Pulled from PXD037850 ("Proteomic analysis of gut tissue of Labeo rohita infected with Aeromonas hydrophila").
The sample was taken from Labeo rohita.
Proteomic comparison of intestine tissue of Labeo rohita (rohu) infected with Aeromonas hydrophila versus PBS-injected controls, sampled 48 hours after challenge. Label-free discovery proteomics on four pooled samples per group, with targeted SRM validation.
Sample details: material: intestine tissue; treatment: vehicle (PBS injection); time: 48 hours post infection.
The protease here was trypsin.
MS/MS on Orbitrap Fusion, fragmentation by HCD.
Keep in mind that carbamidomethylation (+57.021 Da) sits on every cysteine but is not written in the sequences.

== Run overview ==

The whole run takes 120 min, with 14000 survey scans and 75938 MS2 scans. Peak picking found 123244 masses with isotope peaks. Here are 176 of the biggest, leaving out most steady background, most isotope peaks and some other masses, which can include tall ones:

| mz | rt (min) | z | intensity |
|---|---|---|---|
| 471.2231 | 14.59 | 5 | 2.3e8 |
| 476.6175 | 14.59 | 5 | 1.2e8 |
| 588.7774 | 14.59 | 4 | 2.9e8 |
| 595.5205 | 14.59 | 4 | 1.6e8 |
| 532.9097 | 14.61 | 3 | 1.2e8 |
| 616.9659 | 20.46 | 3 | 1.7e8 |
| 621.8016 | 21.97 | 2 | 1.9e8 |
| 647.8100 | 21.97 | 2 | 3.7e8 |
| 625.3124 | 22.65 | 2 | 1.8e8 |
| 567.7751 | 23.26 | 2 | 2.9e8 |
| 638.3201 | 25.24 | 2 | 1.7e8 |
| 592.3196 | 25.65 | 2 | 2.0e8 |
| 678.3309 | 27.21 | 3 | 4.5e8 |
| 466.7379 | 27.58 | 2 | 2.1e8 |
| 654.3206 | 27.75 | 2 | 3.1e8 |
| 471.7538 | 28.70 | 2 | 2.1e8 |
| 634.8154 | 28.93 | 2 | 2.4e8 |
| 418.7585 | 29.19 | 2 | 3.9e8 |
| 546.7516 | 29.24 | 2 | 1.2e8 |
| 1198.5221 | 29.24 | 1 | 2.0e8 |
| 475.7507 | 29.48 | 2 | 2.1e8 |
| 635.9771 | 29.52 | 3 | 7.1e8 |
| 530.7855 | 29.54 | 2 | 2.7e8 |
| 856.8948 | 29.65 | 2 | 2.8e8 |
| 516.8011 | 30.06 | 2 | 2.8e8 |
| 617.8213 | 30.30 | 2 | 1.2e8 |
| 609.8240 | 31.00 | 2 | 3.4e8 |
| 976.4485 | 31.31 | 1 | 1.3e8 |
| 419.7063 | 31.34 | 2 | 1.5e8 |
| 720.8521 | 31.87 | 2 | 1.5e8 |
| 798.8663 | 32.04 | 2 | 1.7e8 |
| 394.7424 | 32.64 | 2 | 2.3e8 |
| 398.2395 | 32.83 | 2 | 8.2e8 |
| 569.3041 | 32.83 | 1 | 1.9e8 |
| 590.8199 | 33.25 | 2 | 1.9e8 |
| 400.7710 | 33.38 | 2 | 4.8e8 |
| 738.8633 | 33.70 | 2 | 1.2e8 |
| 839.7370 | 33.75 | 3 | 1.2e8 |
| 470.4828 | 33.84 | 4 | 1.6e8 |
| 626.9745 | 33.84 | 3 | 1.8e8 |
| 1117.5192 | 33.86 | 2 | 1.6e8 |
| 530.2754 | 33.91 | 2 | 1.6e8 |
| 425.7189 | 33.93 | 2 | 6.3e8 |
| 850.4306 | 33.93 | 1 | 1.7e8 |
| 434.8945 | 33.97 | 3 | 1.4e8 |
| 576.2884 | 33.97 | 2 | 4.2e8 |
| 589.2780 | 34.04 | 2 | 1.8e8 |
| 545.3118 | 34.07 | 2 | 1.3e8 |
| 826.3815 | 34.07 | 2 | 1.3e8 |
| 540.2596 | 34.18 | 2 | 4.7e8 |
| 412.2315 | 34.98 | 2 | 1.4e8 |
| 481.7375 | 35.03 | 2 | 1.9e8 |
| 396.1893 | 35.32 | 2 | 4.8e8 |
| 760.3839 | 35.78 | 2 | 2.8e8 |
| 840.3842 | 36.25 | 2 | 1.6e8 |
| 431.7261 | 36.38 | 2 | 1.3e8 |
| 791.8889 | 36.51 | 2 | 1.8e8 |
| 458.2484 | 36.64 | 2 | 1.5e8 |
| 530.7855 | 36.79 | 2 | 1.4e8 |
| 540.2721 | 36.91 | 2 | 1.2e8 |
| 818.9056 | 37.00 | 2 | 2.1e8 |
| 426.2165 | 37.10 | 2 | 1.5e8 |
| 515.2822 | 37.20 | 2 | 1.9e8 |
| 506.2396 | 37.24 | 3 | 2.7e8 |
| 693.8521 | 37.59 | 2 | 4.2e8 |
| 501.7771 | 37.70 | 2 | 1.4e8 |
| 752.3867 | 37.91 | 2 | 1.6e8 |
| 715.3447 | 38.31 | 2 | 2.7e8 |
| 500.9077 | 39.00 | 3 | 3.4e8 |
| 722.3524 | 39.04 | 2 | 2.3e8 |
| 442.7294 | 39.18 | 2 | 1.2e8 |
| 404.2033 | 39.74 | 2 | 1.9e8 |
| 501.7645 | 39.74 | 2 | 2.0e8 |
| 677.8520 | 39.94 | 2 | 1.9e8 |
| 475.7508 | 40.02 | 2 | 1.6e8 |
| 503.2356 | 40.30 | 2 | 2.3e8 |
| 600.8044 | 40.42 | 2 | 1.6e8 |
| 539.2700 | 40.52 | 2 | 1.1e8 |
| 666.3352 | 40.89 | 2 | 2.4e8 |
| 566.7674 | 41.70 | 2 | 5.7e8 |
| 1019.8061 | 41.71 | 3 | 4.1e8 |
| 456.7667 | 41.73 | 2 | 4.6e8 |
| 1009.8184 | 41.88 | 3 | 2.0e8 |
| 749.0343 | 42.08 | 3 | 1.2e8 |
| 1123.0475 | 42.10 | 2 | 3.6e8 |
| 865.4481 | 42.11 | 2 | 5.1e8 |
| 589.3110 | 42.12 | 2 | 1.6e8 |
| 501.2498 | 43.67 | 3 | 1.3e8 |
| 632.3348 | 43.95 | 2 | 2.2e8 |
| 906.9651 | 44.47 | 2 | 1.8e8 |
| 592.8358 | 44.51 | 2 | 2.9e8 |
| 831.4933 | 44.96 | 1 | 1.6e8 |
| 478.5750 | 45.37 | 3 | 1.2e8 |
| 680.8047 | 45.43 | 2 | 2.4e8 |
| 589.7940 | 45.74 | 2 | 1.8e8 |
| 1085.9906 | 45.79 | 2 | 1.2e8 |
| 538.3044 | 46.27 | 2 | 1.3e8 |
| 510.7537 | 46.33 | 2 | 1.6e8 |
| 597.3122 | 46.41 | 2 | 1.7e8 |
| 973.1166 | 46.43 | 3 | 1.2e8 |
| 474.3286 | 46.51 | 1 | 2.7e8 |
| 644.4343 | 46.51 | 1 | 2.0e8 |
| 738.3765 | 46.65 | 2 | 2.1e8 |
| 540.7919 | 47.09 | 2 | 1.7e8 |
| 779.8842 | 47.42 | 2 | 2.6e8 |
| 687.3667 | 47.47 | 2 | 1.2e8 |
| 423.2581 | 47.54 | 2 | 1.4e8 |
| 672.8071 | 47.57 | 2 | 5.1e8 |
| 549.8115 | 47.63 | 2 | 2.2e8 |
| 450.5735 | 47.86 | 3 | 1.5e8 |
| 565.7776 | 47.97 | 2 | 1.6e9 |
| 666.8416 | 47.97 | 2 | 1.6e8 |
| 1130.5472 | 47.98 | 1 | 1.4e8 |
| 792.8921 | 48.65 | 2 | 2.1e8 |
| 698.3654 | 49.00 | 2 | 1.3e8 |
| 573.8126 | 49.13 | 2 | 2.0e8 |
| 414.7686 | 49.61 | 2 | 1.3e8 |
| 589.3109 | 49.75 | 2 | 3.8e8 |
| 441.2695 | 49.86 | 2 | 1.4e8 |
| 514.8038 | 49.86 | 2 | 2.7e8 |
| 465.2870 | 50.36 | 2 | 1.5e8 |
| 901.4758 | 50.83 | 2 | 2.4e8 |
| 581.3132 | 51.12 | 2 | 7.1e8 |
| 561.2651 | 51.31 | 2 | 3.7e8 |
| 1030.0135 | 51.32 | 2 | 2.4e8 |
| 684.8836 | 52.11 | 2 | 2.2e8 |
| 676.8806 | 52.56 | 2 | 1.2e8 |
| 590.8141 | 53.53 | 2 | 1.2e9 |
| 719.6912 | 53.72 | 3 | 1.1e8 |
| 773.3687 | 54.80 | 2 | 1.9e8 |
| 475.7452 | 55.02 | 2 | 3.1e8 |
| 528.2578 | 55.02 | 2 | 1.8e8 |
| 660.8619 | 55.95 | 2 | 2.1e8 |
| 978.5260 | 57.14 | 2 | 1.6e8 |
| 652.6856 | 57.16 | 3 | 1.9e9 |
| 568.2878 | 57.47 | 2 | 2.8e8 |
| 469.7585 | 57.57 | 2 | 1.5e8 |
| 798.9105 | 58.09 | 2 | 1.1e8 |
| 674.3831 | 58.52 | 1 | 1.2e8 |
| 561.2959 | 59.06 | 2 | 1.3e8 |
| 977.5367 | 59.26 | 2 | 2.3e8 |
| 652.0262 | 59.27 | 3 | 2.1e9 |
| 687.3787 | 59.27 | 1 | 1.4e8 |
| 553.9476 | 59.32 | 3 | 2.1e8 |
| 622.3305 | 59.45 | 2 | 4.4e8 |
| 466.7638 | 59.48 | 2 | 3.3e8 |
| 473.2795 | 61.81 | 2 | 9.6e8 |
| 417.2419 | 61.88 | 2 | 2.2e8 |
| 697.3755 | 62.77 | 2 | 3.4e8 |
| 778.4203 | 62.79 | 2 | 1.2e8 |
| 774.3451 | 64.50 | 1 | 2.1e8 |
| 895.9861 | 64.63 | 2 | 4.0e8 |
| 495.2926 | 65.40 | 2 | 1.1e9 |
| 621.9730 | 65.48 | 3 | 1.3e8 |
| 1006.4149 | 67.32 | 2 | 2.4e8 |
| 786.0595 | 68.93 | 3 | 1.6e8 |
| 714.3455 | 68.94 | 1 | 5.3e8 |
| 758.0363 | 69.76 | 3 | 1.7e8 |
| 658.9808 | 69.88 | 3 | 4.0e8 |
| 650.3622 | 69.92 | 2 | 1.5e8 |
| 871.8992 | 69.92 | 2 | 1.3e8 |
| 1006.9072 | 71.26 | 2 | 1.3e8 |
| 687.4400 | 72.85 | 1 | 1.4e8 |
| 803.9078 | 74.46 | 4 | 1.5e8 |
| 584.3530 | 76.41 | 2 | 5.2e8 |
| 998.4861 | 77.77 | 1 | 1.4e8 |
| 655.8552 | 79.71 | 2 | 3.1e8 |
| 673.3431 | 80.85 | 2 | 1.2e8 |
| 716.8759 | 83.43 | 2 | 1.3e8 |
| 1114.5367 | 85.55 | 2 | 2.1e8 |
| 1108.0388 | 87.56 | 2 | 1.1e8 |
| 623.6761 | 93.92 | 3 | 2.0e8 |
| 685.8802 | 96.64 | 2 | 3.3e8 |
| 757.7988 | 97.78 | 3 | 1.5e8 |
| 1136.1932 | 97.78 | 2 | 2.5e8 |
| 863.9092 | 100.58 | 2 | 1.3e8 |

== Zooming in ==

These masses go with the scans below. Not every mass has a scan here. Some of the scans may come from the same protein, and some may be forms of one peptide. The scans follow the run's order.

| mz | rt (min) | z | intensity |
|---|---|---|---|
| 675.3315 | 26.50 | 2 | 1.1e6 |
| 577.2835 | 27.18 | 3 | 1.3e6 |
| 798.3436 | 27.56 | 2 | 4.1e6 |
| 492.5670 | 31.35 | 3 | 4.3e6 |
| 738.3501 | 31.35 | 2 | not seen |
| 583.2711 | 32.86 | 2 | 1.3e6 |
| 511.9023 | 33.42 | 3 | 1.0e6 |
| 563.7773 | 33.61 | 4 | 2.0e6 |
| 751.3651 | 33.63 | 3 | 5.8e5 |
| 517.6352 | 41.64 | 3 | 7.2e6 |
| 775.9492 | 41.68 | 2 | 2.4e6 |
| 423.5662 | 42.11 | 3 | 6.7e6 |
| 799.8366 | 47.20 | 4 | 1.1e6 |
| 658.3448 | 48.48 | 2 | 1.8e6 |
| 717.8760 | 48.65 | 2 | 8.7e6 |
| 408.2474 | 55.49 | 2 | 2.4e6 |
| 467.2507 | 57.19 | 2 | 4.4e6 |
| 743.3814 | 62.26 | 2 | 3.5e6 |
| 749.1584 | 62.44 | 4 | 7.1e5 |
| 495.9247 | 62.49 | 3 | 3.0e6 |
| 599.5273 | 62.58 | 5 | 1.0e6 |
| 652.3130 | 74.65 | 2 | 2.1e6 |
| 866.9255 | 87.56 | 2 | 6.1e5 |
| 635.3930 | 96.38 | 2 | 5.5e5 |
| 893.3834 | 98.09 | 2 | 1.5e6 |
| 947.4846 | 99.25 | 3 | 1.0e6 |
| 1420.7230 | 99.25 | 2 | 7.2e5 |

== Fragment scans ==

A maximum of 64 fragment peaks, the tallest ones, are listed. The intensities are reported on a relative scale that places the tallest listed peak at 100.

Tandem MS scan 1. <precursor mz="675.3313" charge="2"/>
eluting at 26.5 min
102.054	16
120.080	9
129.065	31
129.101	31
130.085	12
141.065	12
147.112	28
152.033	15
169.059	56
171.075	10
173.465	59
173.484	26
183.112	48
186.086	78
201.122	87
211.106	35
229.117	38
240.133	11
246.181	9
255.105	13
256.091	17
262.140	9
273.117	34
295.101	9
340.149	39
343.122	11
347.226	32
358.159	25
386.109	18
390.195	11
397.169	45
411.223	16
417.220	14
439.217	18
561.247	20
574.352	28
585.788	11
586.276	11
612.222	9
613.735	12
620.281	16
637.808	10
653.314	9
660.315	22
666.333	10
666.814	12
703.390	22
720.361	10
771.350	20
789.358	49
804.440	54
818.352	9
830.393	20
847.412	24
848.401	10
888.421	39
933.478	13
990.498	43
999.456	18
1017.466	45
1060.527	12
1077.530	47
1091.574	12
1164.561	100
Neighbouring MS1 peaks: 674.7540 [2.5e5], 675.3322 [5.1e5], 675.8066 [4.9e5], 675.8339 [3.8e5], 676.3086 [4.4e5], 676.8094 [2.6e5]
Leading candidate: GQSSGETEGAVTVK
Reliability: high, 99%
Other possibilities: none
Source protein: von Willebrand factor A domain-containing 5A-like protein (ROHU_026883, A0A498MDM8)
Fragment ions: 147.112 (y1), 246.181 (y2), 347.226 (y3), 574.352 (y6), 703.390 (y7), 804.440 (y8), 933.478 (y9), 990.498 (y10), 1077.530 (y11), 1164.561 (y12), 186.086 (b2), 273.117 (b3), 129.101 (y1-H2O), 130.085 (y1-NH3), 637.808 (y13-H2O^2), 169.059 (b2-NH3), 255.105 (b3-H2O), 256.091 (b3-NH3), 343.122 (b4-NH3), 666.814 (parent-NH3^2), 102.054 (immonium E)

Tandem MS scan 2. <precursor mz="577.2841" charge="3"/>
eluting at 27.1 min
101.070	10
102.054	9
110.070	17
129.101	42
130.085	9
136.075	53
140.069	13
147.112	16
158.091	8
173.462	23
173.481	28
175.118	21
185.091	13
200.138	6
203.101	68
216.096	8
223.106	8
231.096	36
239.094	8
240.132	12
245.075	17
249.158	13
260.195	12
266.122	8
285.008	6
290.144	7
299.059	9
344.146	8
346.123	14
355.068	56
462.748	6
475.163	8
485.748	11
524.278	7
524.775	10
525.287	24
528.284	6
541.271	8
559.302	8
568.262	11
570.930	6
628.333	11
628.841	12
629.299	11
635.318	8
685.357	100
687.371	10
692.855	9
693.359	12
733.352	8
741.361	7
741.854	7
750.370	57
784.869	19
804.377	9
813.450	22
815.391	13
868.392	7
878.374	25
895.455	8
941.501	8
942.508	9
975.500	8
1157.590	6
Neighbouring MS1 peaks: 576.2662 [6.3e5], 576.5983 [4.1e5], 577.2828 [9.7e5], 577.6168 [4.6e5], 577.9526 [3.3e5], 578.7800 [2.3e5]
Leading candidate: TEDEVTNQKPAQVDR
Reliability: high, 99%
Other possibilities: none
Source protein: von Willebrand factor A domain-containing 5A-like protein (ROHU_026883, A0A498MDM8)
Fragment ions: 175.118 (y1), 290.144 (y2), 685.357 (y6), 813.450 (y7), 941.501 (y8), 528.284 (y9^2), 628.333 (y11^2), 692.855 (y12^2), 750.370 (y13^2), 231.096 (b2), 346.123 (b3), 475.163 (b4), 158.091 (y1-NH3), 462.748 (y8-NH3^2), 741.361 (y13-H2O^2), 741.854 (y13-NH3^2), 203.101 (a2), 101.070 (immonium Q), 102.054 (immonium E), 693.359 (y12^2 13C), 942.508 (y8 13C)

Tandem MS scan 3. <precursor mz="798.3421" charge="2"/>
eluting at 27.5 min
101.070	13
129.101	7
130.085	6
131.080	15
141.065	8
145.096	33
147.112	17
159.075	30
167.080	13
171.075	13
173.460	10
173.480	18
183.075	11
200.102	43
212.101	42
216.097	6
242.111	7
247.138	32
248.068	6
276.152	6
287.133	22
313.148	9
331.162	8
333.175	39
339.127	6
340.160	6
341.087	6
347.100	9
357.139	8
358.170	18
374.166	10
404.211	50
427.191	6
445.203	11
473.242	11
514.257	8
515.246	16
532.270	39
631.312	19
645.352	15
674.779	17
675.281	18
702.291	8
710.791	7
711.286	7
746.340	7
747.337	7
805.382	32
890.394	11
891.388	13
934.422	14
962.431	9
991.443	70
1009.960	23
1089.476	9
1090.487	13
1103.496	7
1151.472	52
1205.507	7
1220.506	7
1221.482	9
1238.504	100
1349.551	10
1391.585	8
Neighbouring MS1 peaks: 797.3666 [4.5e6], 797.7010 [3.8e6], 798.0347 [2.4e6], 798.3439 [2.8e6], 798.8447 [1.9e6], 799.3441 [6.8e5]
Leading candidate: ASAQSCGECIQAGEK
Reliability: high, 99%
Other possibilities: none
Source protein: Integrin beta (H4Q32_004420, A0ABQ8MYC6)
Fragment ions: 147.112 (y1), 276.152 (y2), 333.175 (y3), 404.211 (y4), 532.270 (y5), 645.352 (y6), 805.382 (y7), 934.422 (y8), 991.443 (y9), 1151.472 (y10), 1238.504 (y11), 159.075 (b2), 358.170 (b4), 445.203 (b5), 129.101 (y1-H2O), 130.085 (y1-NH3), 514.257 (y5-H2O), 515.246 (y5-NH3), 1221.482 (y11-NH3), 674.779 (y12-H2O^2), 710.791 (y13-NH3^2), 141.065 (b2-H2O), 212.101 (b3-H2O), 340.160 (b4-H2O), 427.191 (b5-H2O), 131.080 (a2), 200.102 (int(AQ)), 216.097 (int(QS)), 248.068 (int(SC)), 287.133 (int(SAQ)), 347.100 (int(CGE)), 374.166 (int(SAQS)), 101.070 (immonium Q), 675.281 (y12-H2O^2 13C), 711.286 (y13-NH3^2 13C)

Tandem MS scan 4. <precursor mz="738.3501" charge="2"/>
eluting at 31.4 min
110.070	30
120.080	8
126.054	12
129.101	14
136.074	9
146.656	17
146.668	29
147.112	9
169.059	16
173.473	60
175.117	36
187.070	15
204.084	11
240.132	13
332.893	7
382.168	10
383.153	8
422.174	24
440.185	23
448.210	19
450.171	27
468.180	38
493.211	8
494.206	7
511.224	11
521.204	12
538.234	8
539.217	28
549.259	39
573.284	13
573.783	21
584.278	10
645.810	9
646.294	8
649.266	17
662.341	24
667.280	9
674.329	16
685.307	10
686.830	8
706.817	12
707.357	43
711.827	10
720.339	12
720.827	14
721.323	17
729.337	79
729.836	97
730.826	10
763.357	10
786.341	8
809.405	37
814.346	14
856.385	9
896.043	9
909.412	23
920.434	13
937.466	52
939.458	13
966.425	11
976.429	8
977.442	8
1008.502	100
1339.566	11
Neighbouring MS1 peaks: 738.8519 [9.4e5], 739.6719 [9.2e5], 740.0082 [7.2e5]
Leading candidate: EGSGHAQFITGTDR
Reliability: high, 99%
Other possibilities: none
Source protein: a variant or close relative of von Willebrand factor A domain-containing 5A-like protein (ROHU_026883, A0A498MDM8)
Fragment ions: 175.117 (y1), 448.210 (y4), 549.259 (y5), 662.341 (y6), 809.405 (y7), 937.466 (y8), 1008.502 (y9), 573.284 (y10^2), 187.070 (b2), 468.180 (b5), 539.217 (b6), 667.280 (b7), 814.346 (b8), 920.434 (y8-NH3), 169.059 (b2-H2O), 450.171 (b5-H2O), 521.204 (b6-H2O), 649.266 (b7-H2O), 909.412 (b9-H2O), 440.185 (a5), 511.224 (a6), 786.341 (a8), 729.337 (parent-H2O^2), 110.070 (immonium H), 120.080 (immonium F), 729.836 (parent-H2O^2 13C)

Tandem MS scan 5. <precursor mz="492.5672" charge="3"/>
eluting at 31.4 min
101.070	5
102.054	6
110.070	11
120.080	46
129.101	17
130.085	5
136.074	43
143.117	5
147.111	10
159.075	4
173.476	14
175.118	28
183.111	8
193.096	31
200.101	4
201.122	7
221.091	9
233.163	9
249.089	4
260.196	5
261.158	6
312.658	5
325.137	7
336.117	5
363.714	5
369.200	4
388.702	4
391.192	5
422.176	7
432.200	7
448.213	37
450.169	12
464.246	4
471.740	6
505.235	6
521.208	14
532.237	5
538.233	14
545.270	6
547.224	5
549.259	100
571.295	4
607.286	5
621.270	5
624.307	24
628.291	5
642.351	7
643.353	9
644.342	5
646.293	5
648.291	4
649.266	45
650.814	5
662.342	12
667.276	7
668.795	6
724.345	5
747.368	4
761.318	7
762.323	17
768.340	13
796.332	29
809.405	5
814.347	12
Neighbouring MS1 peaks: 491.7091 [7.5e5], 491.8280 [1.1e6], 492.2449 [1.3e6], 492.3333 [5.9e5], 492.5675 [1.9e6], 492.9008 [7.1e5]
The same neutral mass as scan 4, at another charge and at about the same time. The peaks in common include that scan's b7, b8, y1, y4, y5, y6 and y7.
Leading candidate: EGSGHAQFITGTDR
Reliability: fairly high, 90%
Other possibilities: none
Source protein: a variant or close relative of von Willebrand factor A domain-containing 5A-like protein (ROHU_026883, A0A498MDM8)
Fragment ions: 175.118 (y1), 391.192 (y3), 448.213 (y4), 549.259 (y5), 662.342 (y6), 809.405 (y7), 667.276 (b7), 814.347 (b8), 532.237 (y5-NH3), 450.169 (b5-H2O), 521.208 (b6-H2O), 649.266 (b7-H2O), 325.137 (b7-H2O^2), 796.332 (b8-H2O), 102.054 (a1), 159.075 (a2), 200.101 (int(AQ)), 233.163 (int(FI-CO)), 261.158 (int(FI)), 101.070 (immonium Q), 110.070 (immonium H), 120.080 (immonium F)
Apparently also in the isolation window: GYDVDCPR [z=2] - 221.091 (b2), 336.117 (b3), 432.200 (y3), 547.224 (y4), 646.293 (y5), 761.318 (y6)

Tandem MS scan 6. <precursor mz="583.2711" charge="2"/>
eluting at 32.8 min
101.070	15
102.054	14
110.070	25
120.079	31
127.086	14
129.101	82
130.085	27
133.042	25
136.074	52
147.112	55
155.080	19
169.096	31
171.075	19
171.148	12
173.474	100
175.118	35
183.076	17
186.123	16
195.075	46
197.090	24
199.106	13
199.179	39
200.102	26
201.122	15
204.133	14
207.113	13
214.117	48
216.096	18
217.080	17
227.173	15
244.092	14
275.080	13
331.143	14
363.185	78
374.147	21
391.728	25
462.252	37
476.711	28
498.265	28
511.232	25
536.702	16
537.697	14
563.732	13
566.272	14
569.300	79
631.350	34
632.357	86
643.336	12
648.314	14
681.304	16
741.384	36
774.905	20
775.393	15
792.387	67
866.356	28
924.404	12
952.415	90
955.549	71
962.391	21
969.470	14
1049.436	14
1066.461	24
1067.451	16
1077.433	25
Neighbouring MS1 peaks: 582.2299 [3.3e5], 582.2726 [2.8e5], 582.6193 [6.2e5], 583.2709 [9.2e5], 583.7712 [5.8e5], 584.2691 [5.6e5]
Leading candidate: VNCCGLVSEK
Reliability: high, 99%
Other possibilities: none
Source protein: a variant or close relative of von Willebrand factor A domain-containing 5A-like protein (ROHU_026883, A0A498MDM8)
Fragment ions: 147.112 (y1), 363.185 (y3), 462.252 (y4), 632.357 (y6), 792.387 (y7), 952.415 (y8), 476.711 (y8^2), 1066.461 (y9), 214.117 (b2), 374.147 (b3), 129.101 (y1-H2O), 130.085 (y1-NH3), 1049.436 (y9-NH3), 197.090 (b2-NH3), 186.123 (a2), 331.143 (int(CGL)), 102.054 (immonium E), 133.042 (immonium C(cam))

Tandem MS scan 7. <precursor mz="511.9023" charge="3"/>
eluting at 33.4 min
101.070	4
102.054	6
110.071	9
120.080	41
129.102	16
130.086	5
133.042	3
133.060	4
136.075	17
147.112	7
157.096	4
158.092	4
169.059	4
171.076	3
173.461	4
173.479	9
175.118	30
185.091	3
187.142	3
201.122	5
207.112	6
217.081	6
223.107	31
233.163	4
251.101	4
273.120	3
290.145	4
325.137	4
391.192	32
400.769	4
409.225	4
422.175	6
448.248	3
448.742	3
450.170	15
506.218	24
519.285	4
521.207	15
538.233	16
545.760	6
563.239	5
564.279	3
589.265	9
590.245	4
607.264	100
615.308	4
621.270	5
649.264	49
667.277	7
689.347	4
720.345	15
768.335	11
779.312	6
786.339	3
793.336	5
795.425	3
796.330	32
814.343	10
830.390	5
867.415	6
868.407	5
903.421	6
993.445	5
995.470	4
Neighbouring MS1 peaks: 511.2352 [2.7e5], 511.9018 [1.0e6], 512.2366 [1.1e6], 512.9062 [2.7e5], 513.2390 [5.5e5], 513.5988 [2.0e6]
Leading candidate: EGSGHAQFITDTDR
Reliability: high, 99%
Other possibilities: none
Source protein: a variant or close relative of von Willebrand factor A domain-containing 5A-like protein (ROHU_026883, A0A498MDM8)
Fragment ions: 175.118 (y1), 290.145 (y2), 391.192 (y3), 506.218 (y4), 607.264 (y5), 720.345 (y6), 867.415 (y7), 995.470 (y8), 667.277 (b7), 814.343 (b8), 158.092 (y1-NH3), 273.120 (y2-NH3), 590.245 (y5-NH3), 169.059 (b2-H2O), 450.170 (b5-H2O), 521.207 (b6-H2O), 649.264 (b7-H2O), 325.137 (b7-H2O^2), 796.330 (b8-H2O), 102.054 (a1), 217.081 (int(TD)), 101.070 (immonium Q), 110.071 (immonium H), 120.080 (immonium F)

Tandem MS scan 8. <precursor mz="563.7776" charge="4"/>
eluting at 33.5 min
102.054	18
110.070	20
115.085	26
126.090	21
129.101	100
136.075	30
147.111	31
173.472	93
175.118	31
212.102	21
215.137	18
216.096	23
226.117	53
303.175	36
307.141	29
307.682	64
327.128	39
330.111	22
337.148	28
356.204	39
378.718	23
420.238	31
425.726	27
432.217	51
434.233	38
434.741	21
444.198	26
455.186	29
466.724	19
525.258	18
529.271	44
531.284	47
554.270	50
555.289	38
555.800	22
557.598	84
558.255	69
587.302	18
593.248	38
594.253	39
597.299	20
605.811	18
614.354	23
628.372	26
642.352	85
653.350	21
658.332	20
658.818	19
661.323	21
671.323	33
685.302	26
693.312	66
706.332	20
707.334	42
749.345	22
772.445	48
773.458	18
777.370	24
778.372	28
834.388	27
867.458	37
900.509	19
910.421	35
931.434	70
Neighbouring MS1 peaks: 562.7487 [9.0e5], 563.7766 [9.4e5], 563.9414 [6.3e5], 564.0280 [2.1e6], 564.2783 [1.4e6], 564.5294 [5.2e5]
Leading candidate: RKDELPQPNDQPYINHCK
Reliability: high, 99%
Other possibilities: none
Source protein: Integrin beta (H4Q32_004420, A0ABQ8MYC6)
Fragment ions: 147.111 (y1), 307.141 (y2), 444.198 (y3), 671.323 (y5), 834.388 (y6), 931.434 (y7), 693.312 (y11^2), 529.271 (b4), 642.352 (b5), 867.458 (b7), 434.233 (b7^2), 597.299 (b10^2), 661.323 (b11^2), 129.101 (y1-H2O), 425.726 (b7-NH3^2), 614.354 (a5), 327.128 (int(PND)), 455.186 (int(QPND)), 102.054 (immonium E), 110.070 (immonium H), 136.075 (immonium Y)

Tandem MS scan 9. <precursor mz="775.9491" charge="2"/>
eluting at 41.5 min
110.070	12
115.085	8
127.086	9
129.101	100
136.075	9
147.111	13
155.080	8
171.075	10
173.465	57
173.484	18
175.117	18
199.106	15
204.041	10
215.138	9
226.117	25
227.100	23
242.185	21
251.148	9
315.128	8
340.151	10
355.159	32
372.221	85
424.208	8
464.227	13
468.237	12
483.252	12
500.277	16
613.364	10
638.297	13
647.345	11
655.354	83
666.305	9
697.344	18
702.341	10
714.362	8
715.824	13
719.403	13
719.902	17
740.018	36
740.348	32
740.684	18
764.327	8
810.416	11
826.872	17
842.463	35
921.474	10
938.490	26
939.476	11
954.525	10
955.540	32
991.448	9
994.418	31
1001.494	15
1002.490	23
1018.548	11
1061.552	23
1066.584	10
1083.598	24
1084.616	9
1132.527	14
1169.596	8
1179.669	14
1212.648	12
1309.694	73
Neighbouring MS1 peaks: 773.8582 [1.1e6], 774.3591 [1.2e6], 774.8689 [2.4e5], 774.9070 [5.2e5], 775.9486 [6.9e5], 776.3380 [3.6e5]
Leading candidate: LKPEQITQIQPQK
Reliability: high, 99%
Other possibilities: none
Source protein: Integrin beta (H4Q32_004420, A0ABQ8MYC6)
Fragment ions: 147.111 (y1), 372.221 (y3), 500.277 (y4), 613.364 (y5), 842.463 (y7), 955.540 (y8), 1083.598 (y9), 1212.648 (y10), 1309.694 (y11), 655.354 (y11^2), 719.403 (y12^2), 242.185 (b2), 1179.669 (b10), 129.101 (y1-H2O), 483.252 (y4-NH3), 1066.584 (y9-NH3), 355.159 (int(PEQ)), 697.344 (int(PEQITQ)), 719.902 (y12^2 13C)

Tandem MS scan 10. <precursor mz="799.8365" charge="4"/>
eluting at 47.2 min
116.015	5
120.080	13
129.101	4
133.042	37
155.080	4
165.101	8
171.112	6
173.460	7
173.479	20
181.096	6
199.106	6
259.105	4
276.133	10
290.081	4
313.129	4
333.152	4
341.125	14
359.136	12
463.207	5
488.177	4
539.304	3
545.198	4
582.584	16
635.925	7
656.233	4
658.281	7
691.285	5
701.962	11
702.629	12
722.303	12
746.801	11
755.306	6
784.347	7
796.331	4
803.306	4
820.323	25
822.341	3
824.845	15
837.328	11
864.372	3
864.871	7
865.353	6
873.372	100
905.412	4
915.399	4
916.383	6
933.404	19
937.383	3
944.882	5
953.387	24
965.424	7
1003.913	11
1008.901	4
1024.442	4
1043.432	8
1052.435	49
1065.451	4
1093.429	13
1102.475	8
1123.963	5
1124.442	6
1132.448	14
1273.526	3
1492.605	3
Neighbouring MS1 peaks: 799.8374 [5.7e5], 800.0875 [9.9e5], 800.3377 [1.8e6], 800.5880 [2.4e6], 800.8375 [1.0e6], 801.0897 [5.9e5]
Leading candidate: FQGPTCEICPTCPGVCTEHKDCVQCR
Reliability: high, 99%
Other possibilities: none
Source protein: Integrin beta (H4Q32_004420, A0ABQ8MYC6)
Fragment ions: 463.207 (y3), 722.303 (y5), 837.328 (y6), 965.424 (y7), 1102.475 (y8), 1492.605 (y11), 746.801 (y11^2), 796.331 (y12^2), 824.845 (y13^2), 873.372 (y14^2), 582.584 (y14^3), 953.387 (y15^2), 635.925 (y15^3), 1003.913 (y16^2), 1052.435 (y17^2), 701.962 (y17^3), 1132.448 (y18^2), 755.306 (y18^3), 276.133 (b2), 333.152 (b3), 691.285 (b6), 820.323 (b7), 933.404 (b8), 1093.429 (b9), 658.281 (y10-NH3^2), 864.372 (y14-H2O^2), 864.871 (y14-NH3^2), 944.882 (y15-NH3^2), 1043.432 (y17-H2O^2), 259.105 (b2-NH3), 803.306 (b7-NH3), 915.399 (b8-H2O), 916.383 (b8-NH3), 1273.526 (b11-H2O), 905.412 (a8), 155.080 (int(GP)), 171.112 (int(PT-CO)), 181.096 (int(PT-H2O)), 199.106 (int(PT)), 341.125 (int(PTC-H2O)), 359.136 (int(PTC)), 488.177 (int(PTCE)), 120.080 (immonium F), 133.042 (immonium C(cam))

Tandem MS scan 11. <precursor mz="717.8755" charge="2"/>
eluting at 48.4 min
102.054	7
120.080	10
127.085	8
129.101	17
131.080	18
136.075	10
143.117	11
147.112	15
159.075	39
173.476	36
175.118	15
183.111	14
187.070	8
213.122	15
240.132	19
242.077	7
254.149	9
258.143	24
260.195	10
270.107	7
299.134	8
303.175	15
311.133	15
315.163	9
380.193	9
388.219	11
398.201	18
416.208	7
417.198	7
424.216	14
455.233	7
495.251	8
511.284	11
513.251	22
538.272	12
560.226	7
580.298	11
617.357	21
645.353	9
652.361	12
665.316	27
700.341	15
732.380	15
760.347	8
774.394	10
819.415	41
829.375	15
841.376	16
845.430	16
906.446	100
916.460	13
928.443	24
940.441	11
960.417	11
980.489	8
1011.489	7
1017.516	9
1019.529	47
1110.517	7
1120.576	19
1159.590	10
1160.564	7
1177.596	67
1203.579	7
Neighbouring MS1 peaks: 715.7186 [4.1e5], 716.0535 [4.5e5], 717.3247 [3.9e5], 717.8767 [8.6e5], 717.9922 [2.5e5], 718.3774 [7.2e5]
Leading candidate: SAVGTLSSDSGNVIK
Reliability: high, 99%
Other possibilities: none
Source protein: Integrin beta (H4Q32_004420, A0ABQ8MYC6)
Fragment ions: 147.112 (y1), 260.195 (y2), 617.357 (y6), 732.380 (y7), 819.415 (y8), 906.446 (y9), 1019.529 (y10), 1120.576 (y11), 1177.596 (y12), 159.075 (b2), 258.143 (b3), 315.163 (b4), 416.208 (b5), 129.101 (y1-H2O), 1159.590 (y12-H2O), 1160.564 (y12-NH3), 580.298 (y12-H2O^2), 240.132 (b3-H2O), 398.201 (b5-H2O), 511.284 (b6-H2O), 131.080 (a2), 388.219 (a5)

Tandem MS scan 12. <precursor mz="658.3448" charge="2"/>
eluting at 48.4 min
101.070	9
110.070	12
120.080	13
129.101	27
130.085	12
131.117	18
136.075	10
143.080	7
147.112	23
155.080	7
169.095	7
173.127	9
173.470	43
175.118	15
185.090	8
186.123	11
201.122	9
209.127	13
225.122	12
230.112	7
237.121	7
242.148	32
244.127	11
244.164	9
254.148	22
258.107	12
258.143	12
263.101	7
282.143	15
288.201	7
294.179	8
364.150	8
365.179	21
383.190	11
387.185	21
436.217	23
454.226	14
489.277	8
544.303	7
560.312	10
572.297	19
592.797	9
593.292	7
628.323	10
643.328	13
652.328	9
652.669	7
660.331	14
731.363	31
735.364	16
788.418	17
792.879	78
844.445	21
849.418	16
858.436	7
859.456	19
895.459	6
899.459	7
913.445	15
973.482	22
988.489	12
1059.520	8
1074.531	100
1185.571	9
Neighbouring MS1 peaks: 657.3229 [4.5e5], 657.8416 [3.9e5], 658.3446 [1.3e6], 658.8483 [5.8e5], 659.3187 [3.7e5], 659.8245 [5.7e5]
Leading candidate: IQTELANEELR
Reliability: high, 99%
Other possibilities: none
Source protein: Laminin subunit alpha-3-like protein (ROHU_025010, A0A498MJS5)
Fragment ions: 175.118 (y1), 288.201 (y2), 660.331 (y5), 731.363 (y6), 844.445 (y7), 973.482 (y8), 1074.531 (y9), 242.148 (b2), 1185.571 (y10-NH3), 592.797 (y10-H2O^2), 593.292 (y10-NH3^2), 225.122 (b2-NH3), 454.226 (b4-H2O), 101.070 (immonium Q)

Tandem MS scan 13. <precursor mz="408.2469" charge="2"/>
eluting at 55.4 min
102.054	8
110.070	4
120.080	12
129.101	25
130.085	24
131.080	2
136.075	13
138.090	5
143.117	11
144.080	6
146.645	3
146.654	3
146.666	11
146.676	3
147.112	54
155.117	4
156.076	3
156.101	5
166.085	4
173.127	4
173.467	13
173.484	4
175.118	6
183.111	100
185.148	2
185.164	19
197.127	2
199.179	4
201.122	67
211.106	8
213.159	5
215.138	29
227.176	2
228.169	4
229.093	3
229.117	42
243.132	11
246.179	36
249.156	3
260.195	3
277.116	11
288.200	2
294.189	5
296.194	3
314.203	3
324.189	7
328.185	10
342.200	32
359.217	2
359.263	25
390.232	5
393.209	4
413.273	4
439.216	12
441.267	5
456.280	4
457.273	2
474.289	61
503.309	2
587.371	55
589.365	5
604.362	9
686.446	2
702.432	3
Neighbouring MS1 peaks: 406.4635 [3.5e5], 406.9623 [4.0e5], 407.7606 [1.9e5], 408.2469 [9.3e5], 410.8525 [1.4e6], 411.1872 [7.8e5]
Leading candidate: EVLDLVK
Reliability: high, 99%
Other possibilities: none
Source protein: von Willebrand factor A domain-containing 5A-like protein (ROHU_026883, A0A498MDM8)
Fragment ions: 147.112 (y1), 246.179 (y2), 359.263 (y3), 474.289 (y4), 587.371 (y5), 294.189 (y5^2), 686.446 (y6), 229.117 (b2), 342.200 (b3), 129.101 (y1-H2O), 130.085 (y1-NH3), 228.169 (y2-H2O), 456.280 (y4-H2O), 211.106 (b2-H2O), 324.189 (b3-H2O), 439.216 (b4-H2O), 102.054 (a1), 201.122 (a2), 314.203 (a3), 185.164 (int(VL-CO)), 213.159 (int(VL)), 328.185 (int(VLD)), 441.267 (int(VLDL))

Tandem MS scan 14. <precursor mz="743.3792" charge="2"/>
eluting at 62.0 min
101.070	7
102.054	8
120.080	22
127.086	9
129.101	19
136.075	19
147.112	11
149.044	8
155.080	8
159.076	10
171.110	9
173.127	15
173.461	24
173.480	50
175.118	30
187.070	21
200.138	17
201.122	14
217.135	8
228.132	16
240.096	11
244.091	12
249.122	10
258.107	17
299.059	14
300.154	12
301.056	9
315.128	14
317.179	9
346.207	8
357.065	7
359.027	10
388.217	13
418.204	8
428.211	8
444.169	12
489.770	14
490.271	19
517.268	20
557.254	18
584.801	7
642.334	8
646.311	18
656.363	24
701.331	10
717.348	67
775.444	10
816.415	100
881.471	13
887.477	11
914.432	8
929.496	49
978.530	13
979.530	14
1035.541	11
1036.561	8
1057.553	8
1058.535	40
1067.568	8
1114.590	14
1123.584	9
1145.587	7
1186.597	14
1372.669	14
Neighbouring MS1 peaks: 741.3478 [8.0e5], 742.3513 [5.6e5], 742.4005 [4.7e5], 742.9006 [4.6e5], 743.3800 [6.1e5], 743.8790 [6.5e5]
Leading candidate: IGEQEIVAEVQDR
Reliability: high, 99%
Other possibilities: none
Source protein: von Willebrand factor A domain-containing 5A-like protein (ROHU_026883, A0A498MDM8)
Fragment ions: 175.118 (y1), 418.204 (y3), 517.268 (y4), 646.311 (y5), 717.348 (y6), 816.415 (y7), 929.496 (y8), 1058.535 (y9), 1186.597 (y10), 1372.669 (y12), 171.110 (b2), 300.154 (b3), 428.211 (b4), 557.254 (b5), 584.801 (y10-H2O^2), 315.128 (int(GEQ)), 444.169 (int(GEQE)), 101.070 (immonium Q), 102.054 (immonium E)

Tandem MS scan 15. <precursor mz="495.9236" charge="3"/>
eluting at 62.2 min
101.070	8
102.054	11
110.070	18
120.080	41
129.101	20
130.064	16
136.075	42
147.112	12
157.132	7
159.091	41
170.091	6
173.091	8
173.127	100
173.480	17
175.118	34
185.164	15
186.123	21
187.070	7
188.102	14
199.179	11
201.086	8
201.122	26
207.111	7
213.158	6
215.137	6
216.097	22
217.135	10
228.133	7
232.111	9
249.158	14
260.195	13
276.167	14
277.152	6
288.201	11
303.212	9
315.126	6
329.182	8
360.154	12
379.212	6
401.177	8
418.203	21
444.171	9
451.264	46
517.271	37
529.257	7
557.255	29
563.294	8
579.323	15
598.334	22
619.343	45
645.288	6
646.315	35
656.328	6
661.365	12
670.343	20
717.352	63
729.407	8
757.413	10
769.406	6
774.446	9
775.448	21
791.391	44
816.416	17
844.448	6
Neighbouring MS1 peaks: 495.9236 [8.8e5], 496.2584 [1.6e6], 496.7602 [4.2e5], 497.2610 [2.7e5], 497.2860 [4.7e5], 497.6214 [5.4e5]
Same neutral mass as scan 14, in a different charge state and at about the same time. Recurring here: scan 14's b5, y1, y3, y4, y5, y6 and y7.
Leading candidate: IGEQEIVAEVQDR
Reliability: high, 99%
Other possibilities: none
Source protein: von Willebrand factor A domain-containing 5A-like protein (ROHU_026883, A0A498MDM8)
Fragment ions: 175.118 (y1), 418.203 (y3), 517.271 (y4), 646.315 (y5), 717.352 (y6), 816.416 (y7), 557.255 (b5), 670.343 (b6), 769.406 (b7), 401.177 (y3-NH3), 529.257 (a5), 444.171 (int(GEQE)), 101.070 (immonium Q), 102.054 (immonium E)

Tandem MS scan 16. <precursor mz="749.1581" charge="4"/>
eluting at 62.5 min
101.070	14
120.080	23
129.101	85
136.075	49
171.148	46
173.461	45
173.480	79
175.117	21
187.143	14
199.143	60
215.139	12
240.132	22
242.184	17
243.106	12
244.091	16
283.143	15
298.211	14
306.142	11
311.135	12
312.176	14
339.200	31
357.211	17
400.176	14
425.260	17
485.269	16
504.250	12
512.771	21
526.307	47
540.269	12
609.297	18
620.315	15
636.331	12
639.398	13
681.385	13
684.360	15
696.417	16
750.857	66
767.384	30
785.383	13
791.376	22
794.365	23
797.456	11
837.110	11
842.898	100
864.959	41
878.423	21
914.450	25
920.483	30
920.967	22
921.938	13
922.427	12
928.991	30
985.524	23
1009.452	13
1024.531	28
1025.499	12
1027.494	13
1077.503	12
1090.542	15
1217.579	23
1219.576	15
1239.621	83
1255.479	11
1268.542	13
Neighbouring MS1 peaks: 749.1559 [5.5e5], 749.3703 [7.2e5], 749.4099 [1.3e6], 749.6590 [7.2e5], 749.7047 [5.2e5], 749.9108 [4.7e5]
Leading candidate: LKDQPVTNQLQFTLKPTEDTGLTIHR
Reliability: high, 99%
Other possibilities: none
Source protein: von Willebrand factor A domain-containing 5A-like protein (ROHU_026883, A0A498MDM8)
Fragment ions: 175.117 (y1), 312.176 (y2), 425.260 (y3), 526.307 (y4), 696.417 (y6), 797.456 (y7), 1239.621 (y11), 620.315 (y11^2), 684.360 (y12^2), 864.959 (y15^2), 928.991 (y16^2), 985.524 (y17^2), 837.110 (y22^3), 242.184 (b2), 357.211 (b3), 485.269 (b4), 681.385 (b6), 1024.531 (b9), 512.771 (b9^2), 920.483 (y16-NH3^2), 339.200 (b3-H2O), 540.269 (int(PVTNQ)), 101.070 (immonium Q), 120.080 (immonium F)

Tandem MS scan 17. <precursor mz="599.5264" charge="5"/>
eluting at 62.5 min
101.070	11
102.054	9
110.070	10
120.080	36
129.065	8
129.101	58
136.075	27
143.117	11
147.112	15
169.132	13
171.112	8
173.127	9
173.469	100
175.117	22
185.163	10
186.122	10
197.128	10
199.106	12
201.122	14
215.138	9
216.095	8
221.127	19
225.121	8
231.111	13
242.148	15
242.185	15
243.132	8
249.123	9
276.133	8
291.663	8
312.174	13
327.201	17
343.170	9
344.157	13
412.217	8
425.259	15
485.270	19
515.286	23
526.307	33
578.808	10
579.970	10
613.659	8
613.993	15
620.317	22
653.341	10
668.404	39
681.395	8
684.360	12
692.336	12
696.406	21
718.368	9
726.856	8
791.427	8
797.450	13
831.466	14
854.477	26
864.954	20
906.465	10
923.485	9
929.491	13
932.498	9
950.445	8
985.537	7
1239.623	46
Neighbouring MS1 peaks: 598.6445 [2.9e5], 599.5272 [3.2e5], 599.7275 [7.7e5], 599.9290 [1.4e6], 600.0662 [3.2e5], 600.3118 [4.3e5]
Same neutral mass as scan 16, at another charge and at about the same time. Shared peaks include that scan's y4, y6, y7, y11, y11^2, y12^2, y15^2 and y17^2.
Leading candidate: LKDQPVTNQLQFTLKPTEDTGLTIHR
Reliability: high, 99%
Other possibilities: none
Source protein: von Willebrand factor A domain-containing 5A-like protein (ROHU_026883, A0A498MDM8)
Fragment ions: 175.117 (y1), 312.174 (y2), 425.259 (y3), 526.307 (y4), 696.406 (y6), 797.450 (y7), 1239.623 (y11), 620.317 (y11^2), 684.360 (y12^2), 791.427 (y14^2), 864.954 (y15^2), 985.537 (y17^2), 242.185 (b2), 485.270 (b4), 291.663 (b5^2), 681.395 (b6), 327.201 (int(KPT)), 344.157 (int(TNQ)), 412.217 (int(PVTN)), 101.070 (immonium Q), 102.054 (immonium E), 110.070 (immonium H), 120.080 (immonium F)

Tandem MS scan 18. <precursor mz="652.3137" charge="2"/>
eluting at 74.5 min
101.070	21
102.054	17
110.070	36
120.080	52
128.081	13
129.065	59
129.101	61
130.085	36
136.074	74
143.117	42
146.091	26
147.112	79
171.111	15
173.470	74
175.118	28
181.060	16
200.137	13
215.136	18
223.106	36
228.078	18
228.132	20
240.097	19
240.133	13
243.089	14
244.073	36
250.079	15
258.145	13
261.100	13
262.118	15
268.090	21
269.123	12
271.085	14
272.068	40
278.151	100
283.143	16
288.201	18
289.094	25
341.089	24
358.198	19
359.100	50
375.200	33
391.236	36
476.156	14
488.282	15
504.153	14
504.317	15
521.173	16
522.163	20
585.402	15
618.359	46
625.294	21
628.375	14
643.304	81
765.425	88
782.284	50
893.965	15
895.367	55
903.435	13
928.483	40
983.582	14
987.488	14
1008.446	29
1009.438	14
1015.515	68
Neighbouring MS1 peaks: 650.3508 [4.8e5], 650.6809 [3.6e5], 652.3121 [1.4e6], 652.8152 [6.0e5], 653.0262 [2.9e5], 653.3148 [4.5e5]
Leading candidate: QCSYFNLIMK
Reliability: high, 99%
Other possibilities: none
Source protein: Integrin beta (H4Q32_004420, A0ABQ8MYC6)
Fragment ions: 147.112 (y1), 278.151 (y2), 391.236 (y3), 504.317 (y4), 618.359 (y5), 765.425 (y6), 928.483 (y7), 1015.515 (y8), 289.094 (b2), 129.101 (y1-H2O), 130.085 (y1-NH3), 271.085 (b2-H2O), 272.068 (b2-NH3), 359.100 (b3-NH3), 521.173 (b4-H2O), 522.163 (b4-NH3), 782.284 (b6-H2O), 895.367 (b7-H2O), 1008.446 (b8-H2O), 1009.438 (b8-NH3), 101.070 (a1), 261.100 (a2), 643.304 (parent-H2O^2), 200.137 (int(NL-CO)), 228.132 (int(NL)), 262.118 (int(FN)), 375.200 (int(FNL)), 488.282 (int(FNLI)), 120.080 (immonium F), 136.074 (immonium Y)

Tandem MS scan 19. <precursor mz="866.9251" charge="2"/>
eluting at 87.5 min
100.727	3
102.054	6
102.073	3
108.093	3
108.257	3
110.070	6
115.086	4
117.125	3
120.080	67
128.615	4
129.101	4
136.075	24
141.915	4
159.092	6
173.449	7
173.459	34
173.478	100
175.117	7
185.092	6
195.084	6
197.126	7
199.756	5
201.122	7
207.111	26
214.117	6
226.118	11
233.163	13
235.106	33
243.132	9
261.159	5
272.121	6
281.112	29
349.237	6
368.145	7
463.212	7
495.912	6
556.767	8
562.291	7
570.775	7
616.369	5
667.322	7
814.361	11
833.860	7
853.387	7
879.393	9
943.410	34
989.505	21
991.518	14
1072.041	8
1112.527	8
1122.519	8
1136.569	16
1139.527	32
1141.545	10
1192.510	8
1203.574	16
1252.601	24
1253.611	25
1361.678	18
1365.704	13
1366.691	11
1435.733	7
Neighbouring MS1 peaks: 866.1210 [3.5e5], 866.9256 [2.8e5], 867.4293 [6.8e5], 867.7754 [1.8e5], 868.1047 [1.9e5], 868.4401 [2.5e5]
Leading candidate: FLEETGHEPVILSFD
Reliability: high, 99%
Other possibilities: none
Source protein: Prolyl-tRNA synthetase associated domain-containing protein 1 (H4Q32_008677, A0ABQ8M392)
Fragment ions: 281.112 (y2), 368.145 (y3), 261.159 (b2), 814.361 (b7), 943.410 (b8), 1139.527 (b10), 1252.601 (b11), 1365.704 (b12), 463.212 (y4-H2O), 233.163 (a2), 102.054 (immonium E), 110.070 (immonium H), 120.080 (immonium F), 1253.611 (b11 13C)
Apparently also in the isolation window: GHSGWVTQIATTPQFPDMILSASR [z=3] - 175.117 (y1), 853.387 (b8), 989.505 (y9), 1136.569 (y10), 1361.678 (y12)

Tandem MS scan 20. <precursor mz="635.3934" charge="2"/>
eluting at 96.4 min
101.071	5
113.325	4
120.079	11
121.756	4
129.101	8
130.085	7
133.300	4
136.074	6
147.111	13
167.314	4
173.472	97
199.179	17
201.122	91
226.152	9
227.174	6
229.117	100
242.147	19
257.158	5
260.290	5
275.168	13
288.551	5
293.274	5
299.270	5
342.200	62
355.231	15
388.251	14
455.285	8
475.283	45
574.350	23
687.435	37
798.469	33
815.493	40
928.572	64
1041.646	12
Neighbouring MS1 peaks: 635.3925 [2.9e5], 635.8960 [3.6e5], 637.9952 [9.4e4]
Leading candidate: DLLLQLVSLQK
Reliability: high, 99%
Other possibilities: none
Source protein: a variant or close relative of von Willebrand factor A domain-containing 5A-like protein (ROHU_026883, A0A498MDM8)
Fragment ions: 147.111 (y1), 275.168 (y2), 388.251 (y3), 475.283 (y4), 574.350 (y5), 687.435 (y6), 815.493 (y7), 928.572 (y8), 1041.646 (y9), 229.117 (b2), 342.200 (b3), 455.285 (b4), 129.101 (y1-H2O), 130.085 (y1-NH3), 257.158 (y2-H2O), 798.469 (y7-NH3), 201.122 (a2), 199.179 (int(LL-CO)), 227.174 (int(LL)), 242.147 (int(LQ)), 355.231 (int(LLQ)), 101.071 (immonium Q)

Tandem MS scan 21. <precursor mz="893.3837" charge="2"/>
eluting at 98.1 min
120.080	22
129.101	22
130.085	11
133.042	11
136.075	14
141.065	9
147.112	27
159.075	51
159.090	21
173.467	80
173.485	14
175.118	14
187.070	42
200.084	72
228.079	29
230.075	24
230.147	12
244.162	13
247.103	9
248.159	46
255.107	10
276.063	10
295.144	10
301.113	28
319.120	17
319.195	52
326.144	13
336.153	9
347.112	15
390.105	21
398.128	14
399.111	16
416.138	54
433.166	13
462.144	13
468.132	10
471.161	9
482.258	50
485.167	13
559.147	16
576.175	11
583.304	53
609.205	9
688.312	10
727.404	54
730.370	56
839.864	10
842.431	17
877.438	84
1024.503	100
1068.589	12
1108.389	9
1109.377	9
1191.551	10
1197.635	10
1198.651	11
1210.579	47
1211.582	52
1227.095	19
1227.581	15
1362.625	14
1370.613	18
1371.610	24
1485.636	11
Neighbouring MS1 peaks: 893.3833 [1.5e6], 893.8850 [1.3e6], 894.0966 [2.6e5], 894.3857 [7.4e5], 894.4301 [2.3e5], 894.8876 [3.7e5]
Leading candidate: DANDCWFFFTYATK
Reliability: high, 99%
Other possibilities: none
Source protein: Integrin beta (H4Q32_004420, A0ABQ8MYC6)
Fragment ions: 147.112 (y1), 248.159 (y2), 319.195 (y3), 482.258 (y4), 583.304 (y5), 730.370 (y6), 877.438 (y7), 1024.503 (y8), 1210.579 (y9), 1370.613 (y10), 1485.636 (y11), 187.070 (b2), 301.113 (b3), 416.138 (b4), 129.101 (y1-H2O), 130.085 (y1-NH3), 230.147 (y2-H2O), 398.128 (b4-H2O), 399.111 (b4-NH3), 159.075 (a2), 230.075 (int(ND)), 276.063 (int(DC)), 295.144 (int(FF)), 319.120 (int(CW-CO)), 336.153 (int(TYA)), 347.112 (int(CW)), 390.105 (int(NDC)), 462.144 (int(DCW)), 609.205 (int(DCWF)), 120.080 (immonium F), 133.042 (immonium C(cam)), 136.075 (immonium Y), 159.090 (immonium W), 1211.582 (y9 13C), 1371.610 (y10 13C)

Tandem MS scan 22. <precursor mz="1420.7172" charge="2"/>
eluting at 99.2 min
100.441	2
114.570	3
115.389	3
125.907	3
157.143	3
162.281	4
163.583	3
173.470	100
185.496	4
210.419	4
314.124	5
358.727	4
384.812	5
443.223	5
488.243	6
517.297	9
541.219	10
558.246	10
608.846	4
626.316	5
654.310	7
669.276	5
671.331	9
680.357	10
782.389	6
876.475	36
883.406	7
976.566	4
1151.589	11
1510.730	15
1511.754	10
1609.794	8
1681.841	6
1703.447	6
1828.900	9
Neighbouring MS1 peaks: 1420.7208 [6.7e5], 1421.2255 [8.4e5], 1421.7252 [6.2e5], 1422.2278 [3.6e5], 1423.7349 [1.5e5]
Leading candidate: LSENNIQTIFAVTEEFQPVYQELK
Reliability: fairly high, 90%
Other possibilities: none
Source protein: Integrin beta (H4Q32_004420, A0ABQ8MYC6)
Fragment ions: 517.297 (y4), 680.357 (y5), 876.475 (y7), 1151.589 (y9), 1510.730 (y12), 1609.794 (y13), 558.246 (b5), 671.331 (b6), 541.219 (b5-NH3), 654.310 (b6-NH3), 883.406 (b8-NH3), 488.243 (int(QPVY))

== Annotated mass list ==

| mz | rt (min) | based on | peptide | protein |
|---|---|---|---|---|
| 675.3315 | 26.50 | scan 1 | GQSSGETEGAVTVK | von Willebrand factor A domain-containing 5A-like protein (A0A498MDM8) |
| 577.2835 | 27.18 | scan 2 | TEDEVTNQKPAQVDR | von Willebrand factor A domain-containing 5A-like protein (A0A498MDM8) |
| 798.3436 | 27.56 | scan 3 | ASAQSCGECIQAGEK | Integrin beta (A0ABQ8MYC6) |
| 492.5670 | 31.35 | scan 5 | EGSGHAQFITGTDR | a variant or close relative of von Willebrand factor A domain-containing 5A-like protein (A0A498MDM8) |
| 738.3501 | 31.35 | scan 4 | EGSGHAQFITGTDR | a variant or close relative of von Willebrand factor A domain-containing 5A-like protein (A0A498MDM8) |
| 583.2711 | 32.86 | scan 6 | VNCCGLVSEK | a variant or close relative of von Willebrand factor A domain-containing 5A-like protein (A0A498MDM8) |
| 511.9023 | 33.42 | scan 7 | EGSGHAQFITDTDR | a variant or close relative of von Willebrand factor A domain-containing 5A-like protein (A0A498MDM8) |
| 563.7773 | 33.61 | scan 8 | RKDELPQPNDQPYINHCK | Integrin beta (A0ABQ8MYC6) |
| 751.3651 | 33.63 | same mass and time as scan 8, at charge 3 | RKDELPQPNDQPYINHCK | Integrin beta (A0ABQ8MYC6) |
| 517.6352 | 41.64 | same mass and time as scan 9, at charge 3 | LKPEQITQIQPQK | Integrin beta (A0ABQ8MYC6) |
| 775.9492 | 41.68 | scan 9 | LKPEQITQIQPQK | Integrin beta (A0ABQ8MYC6) |
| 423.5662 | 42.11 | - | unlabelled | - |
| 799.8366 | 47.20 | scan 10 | FQGPTCEICPTCPGVCTEHKDCVQCR | Integrin beta (A0ABQ8MYC6) |
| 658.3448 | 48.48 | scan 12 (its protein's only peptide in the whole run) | IQTELANEELR | Laminin subunit alpha-3-like protein (A0A498MJS5) (rests on one peptide) |
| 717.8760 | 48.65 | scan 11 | SAVGTLSSDSGNVIK | Integrin beta (A0ABQ8MYC6) |
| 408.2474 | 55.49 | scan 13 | EVLDLVK | von Willebrand factor A domain-containing 5A-like protein (A0A498MDM8) |
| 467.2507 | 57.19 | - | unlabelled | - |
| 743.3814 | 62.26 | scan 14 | IGEQEIVAEVQDR | von Willebrand factor A domain-containing 5A-like protein (A0A498MDM8) |
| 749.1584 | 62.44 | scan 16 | LKDQPVTNQLQFTLKPTEDTGLTIHR | von Willebrand factor A domain-containing 5A-like protein (A0A498MDM8) |
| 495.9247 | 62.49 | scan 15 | IGEQEIVAEVQDR | von Willebrand factor A domain-containing 5A-like protein (A0A498MDM8) |
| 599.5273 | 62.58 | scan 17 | LKDQPVTNQLQFTLKPTEDTGLTIHR | von Willebrand factor A domain-containing 5A-like protein (A0A498MDM8) |
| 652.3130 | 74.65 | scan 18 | QCSYFNLIMK | Integrin beta (A0ABQ8MYC6) |
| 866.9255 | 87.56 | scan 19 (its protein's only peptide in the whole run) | FLEETGHEPVILSFD | Prolyl-tRNA synthetase associated domain-containing protein 1 (A0ABQ8M392) (rests on one peptide) |
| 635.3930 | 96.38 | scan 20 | DLLLQLVSLQK | a variant or close relative of von Willebrand factor A domain-containing 5A-like protein (A0A498MDM8) |
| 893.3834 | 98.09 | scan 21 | DANDCWFFFTYATK | Integrin beta (A0ABQ8MYC6) |
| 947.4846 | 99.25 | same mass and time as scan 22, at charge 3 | LSENNIQTIFAVTEEFQPVYQELK | Integrin beta (A0ABQ8MYC6) |
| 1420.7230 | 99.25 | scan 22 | LSENNIQTIFAVTEEFQPVYQELK | Integrin beta (A0ABQ8MYC6) |

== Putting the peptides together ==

- Scans 1, 2, 4, 5, 6, 7, 13, 14, 15, 16, 17 and 20: 9 peptides of von Willebrand factor A domain-containing 5A-like protein (ROHU_026883, A0A498MDM8) or of its close relatives.
- Scans 3, 8, 9, 10, 11, 18, 21 and 22: 8 peptides of Integrin beta (H4Q32_004420, A0ABQ8MYC6). These scans cover residues 17-31, 92-104, 312-335, 341-355, 580-605, 619-628, 630-647 and 650-663 of its 1016 residues.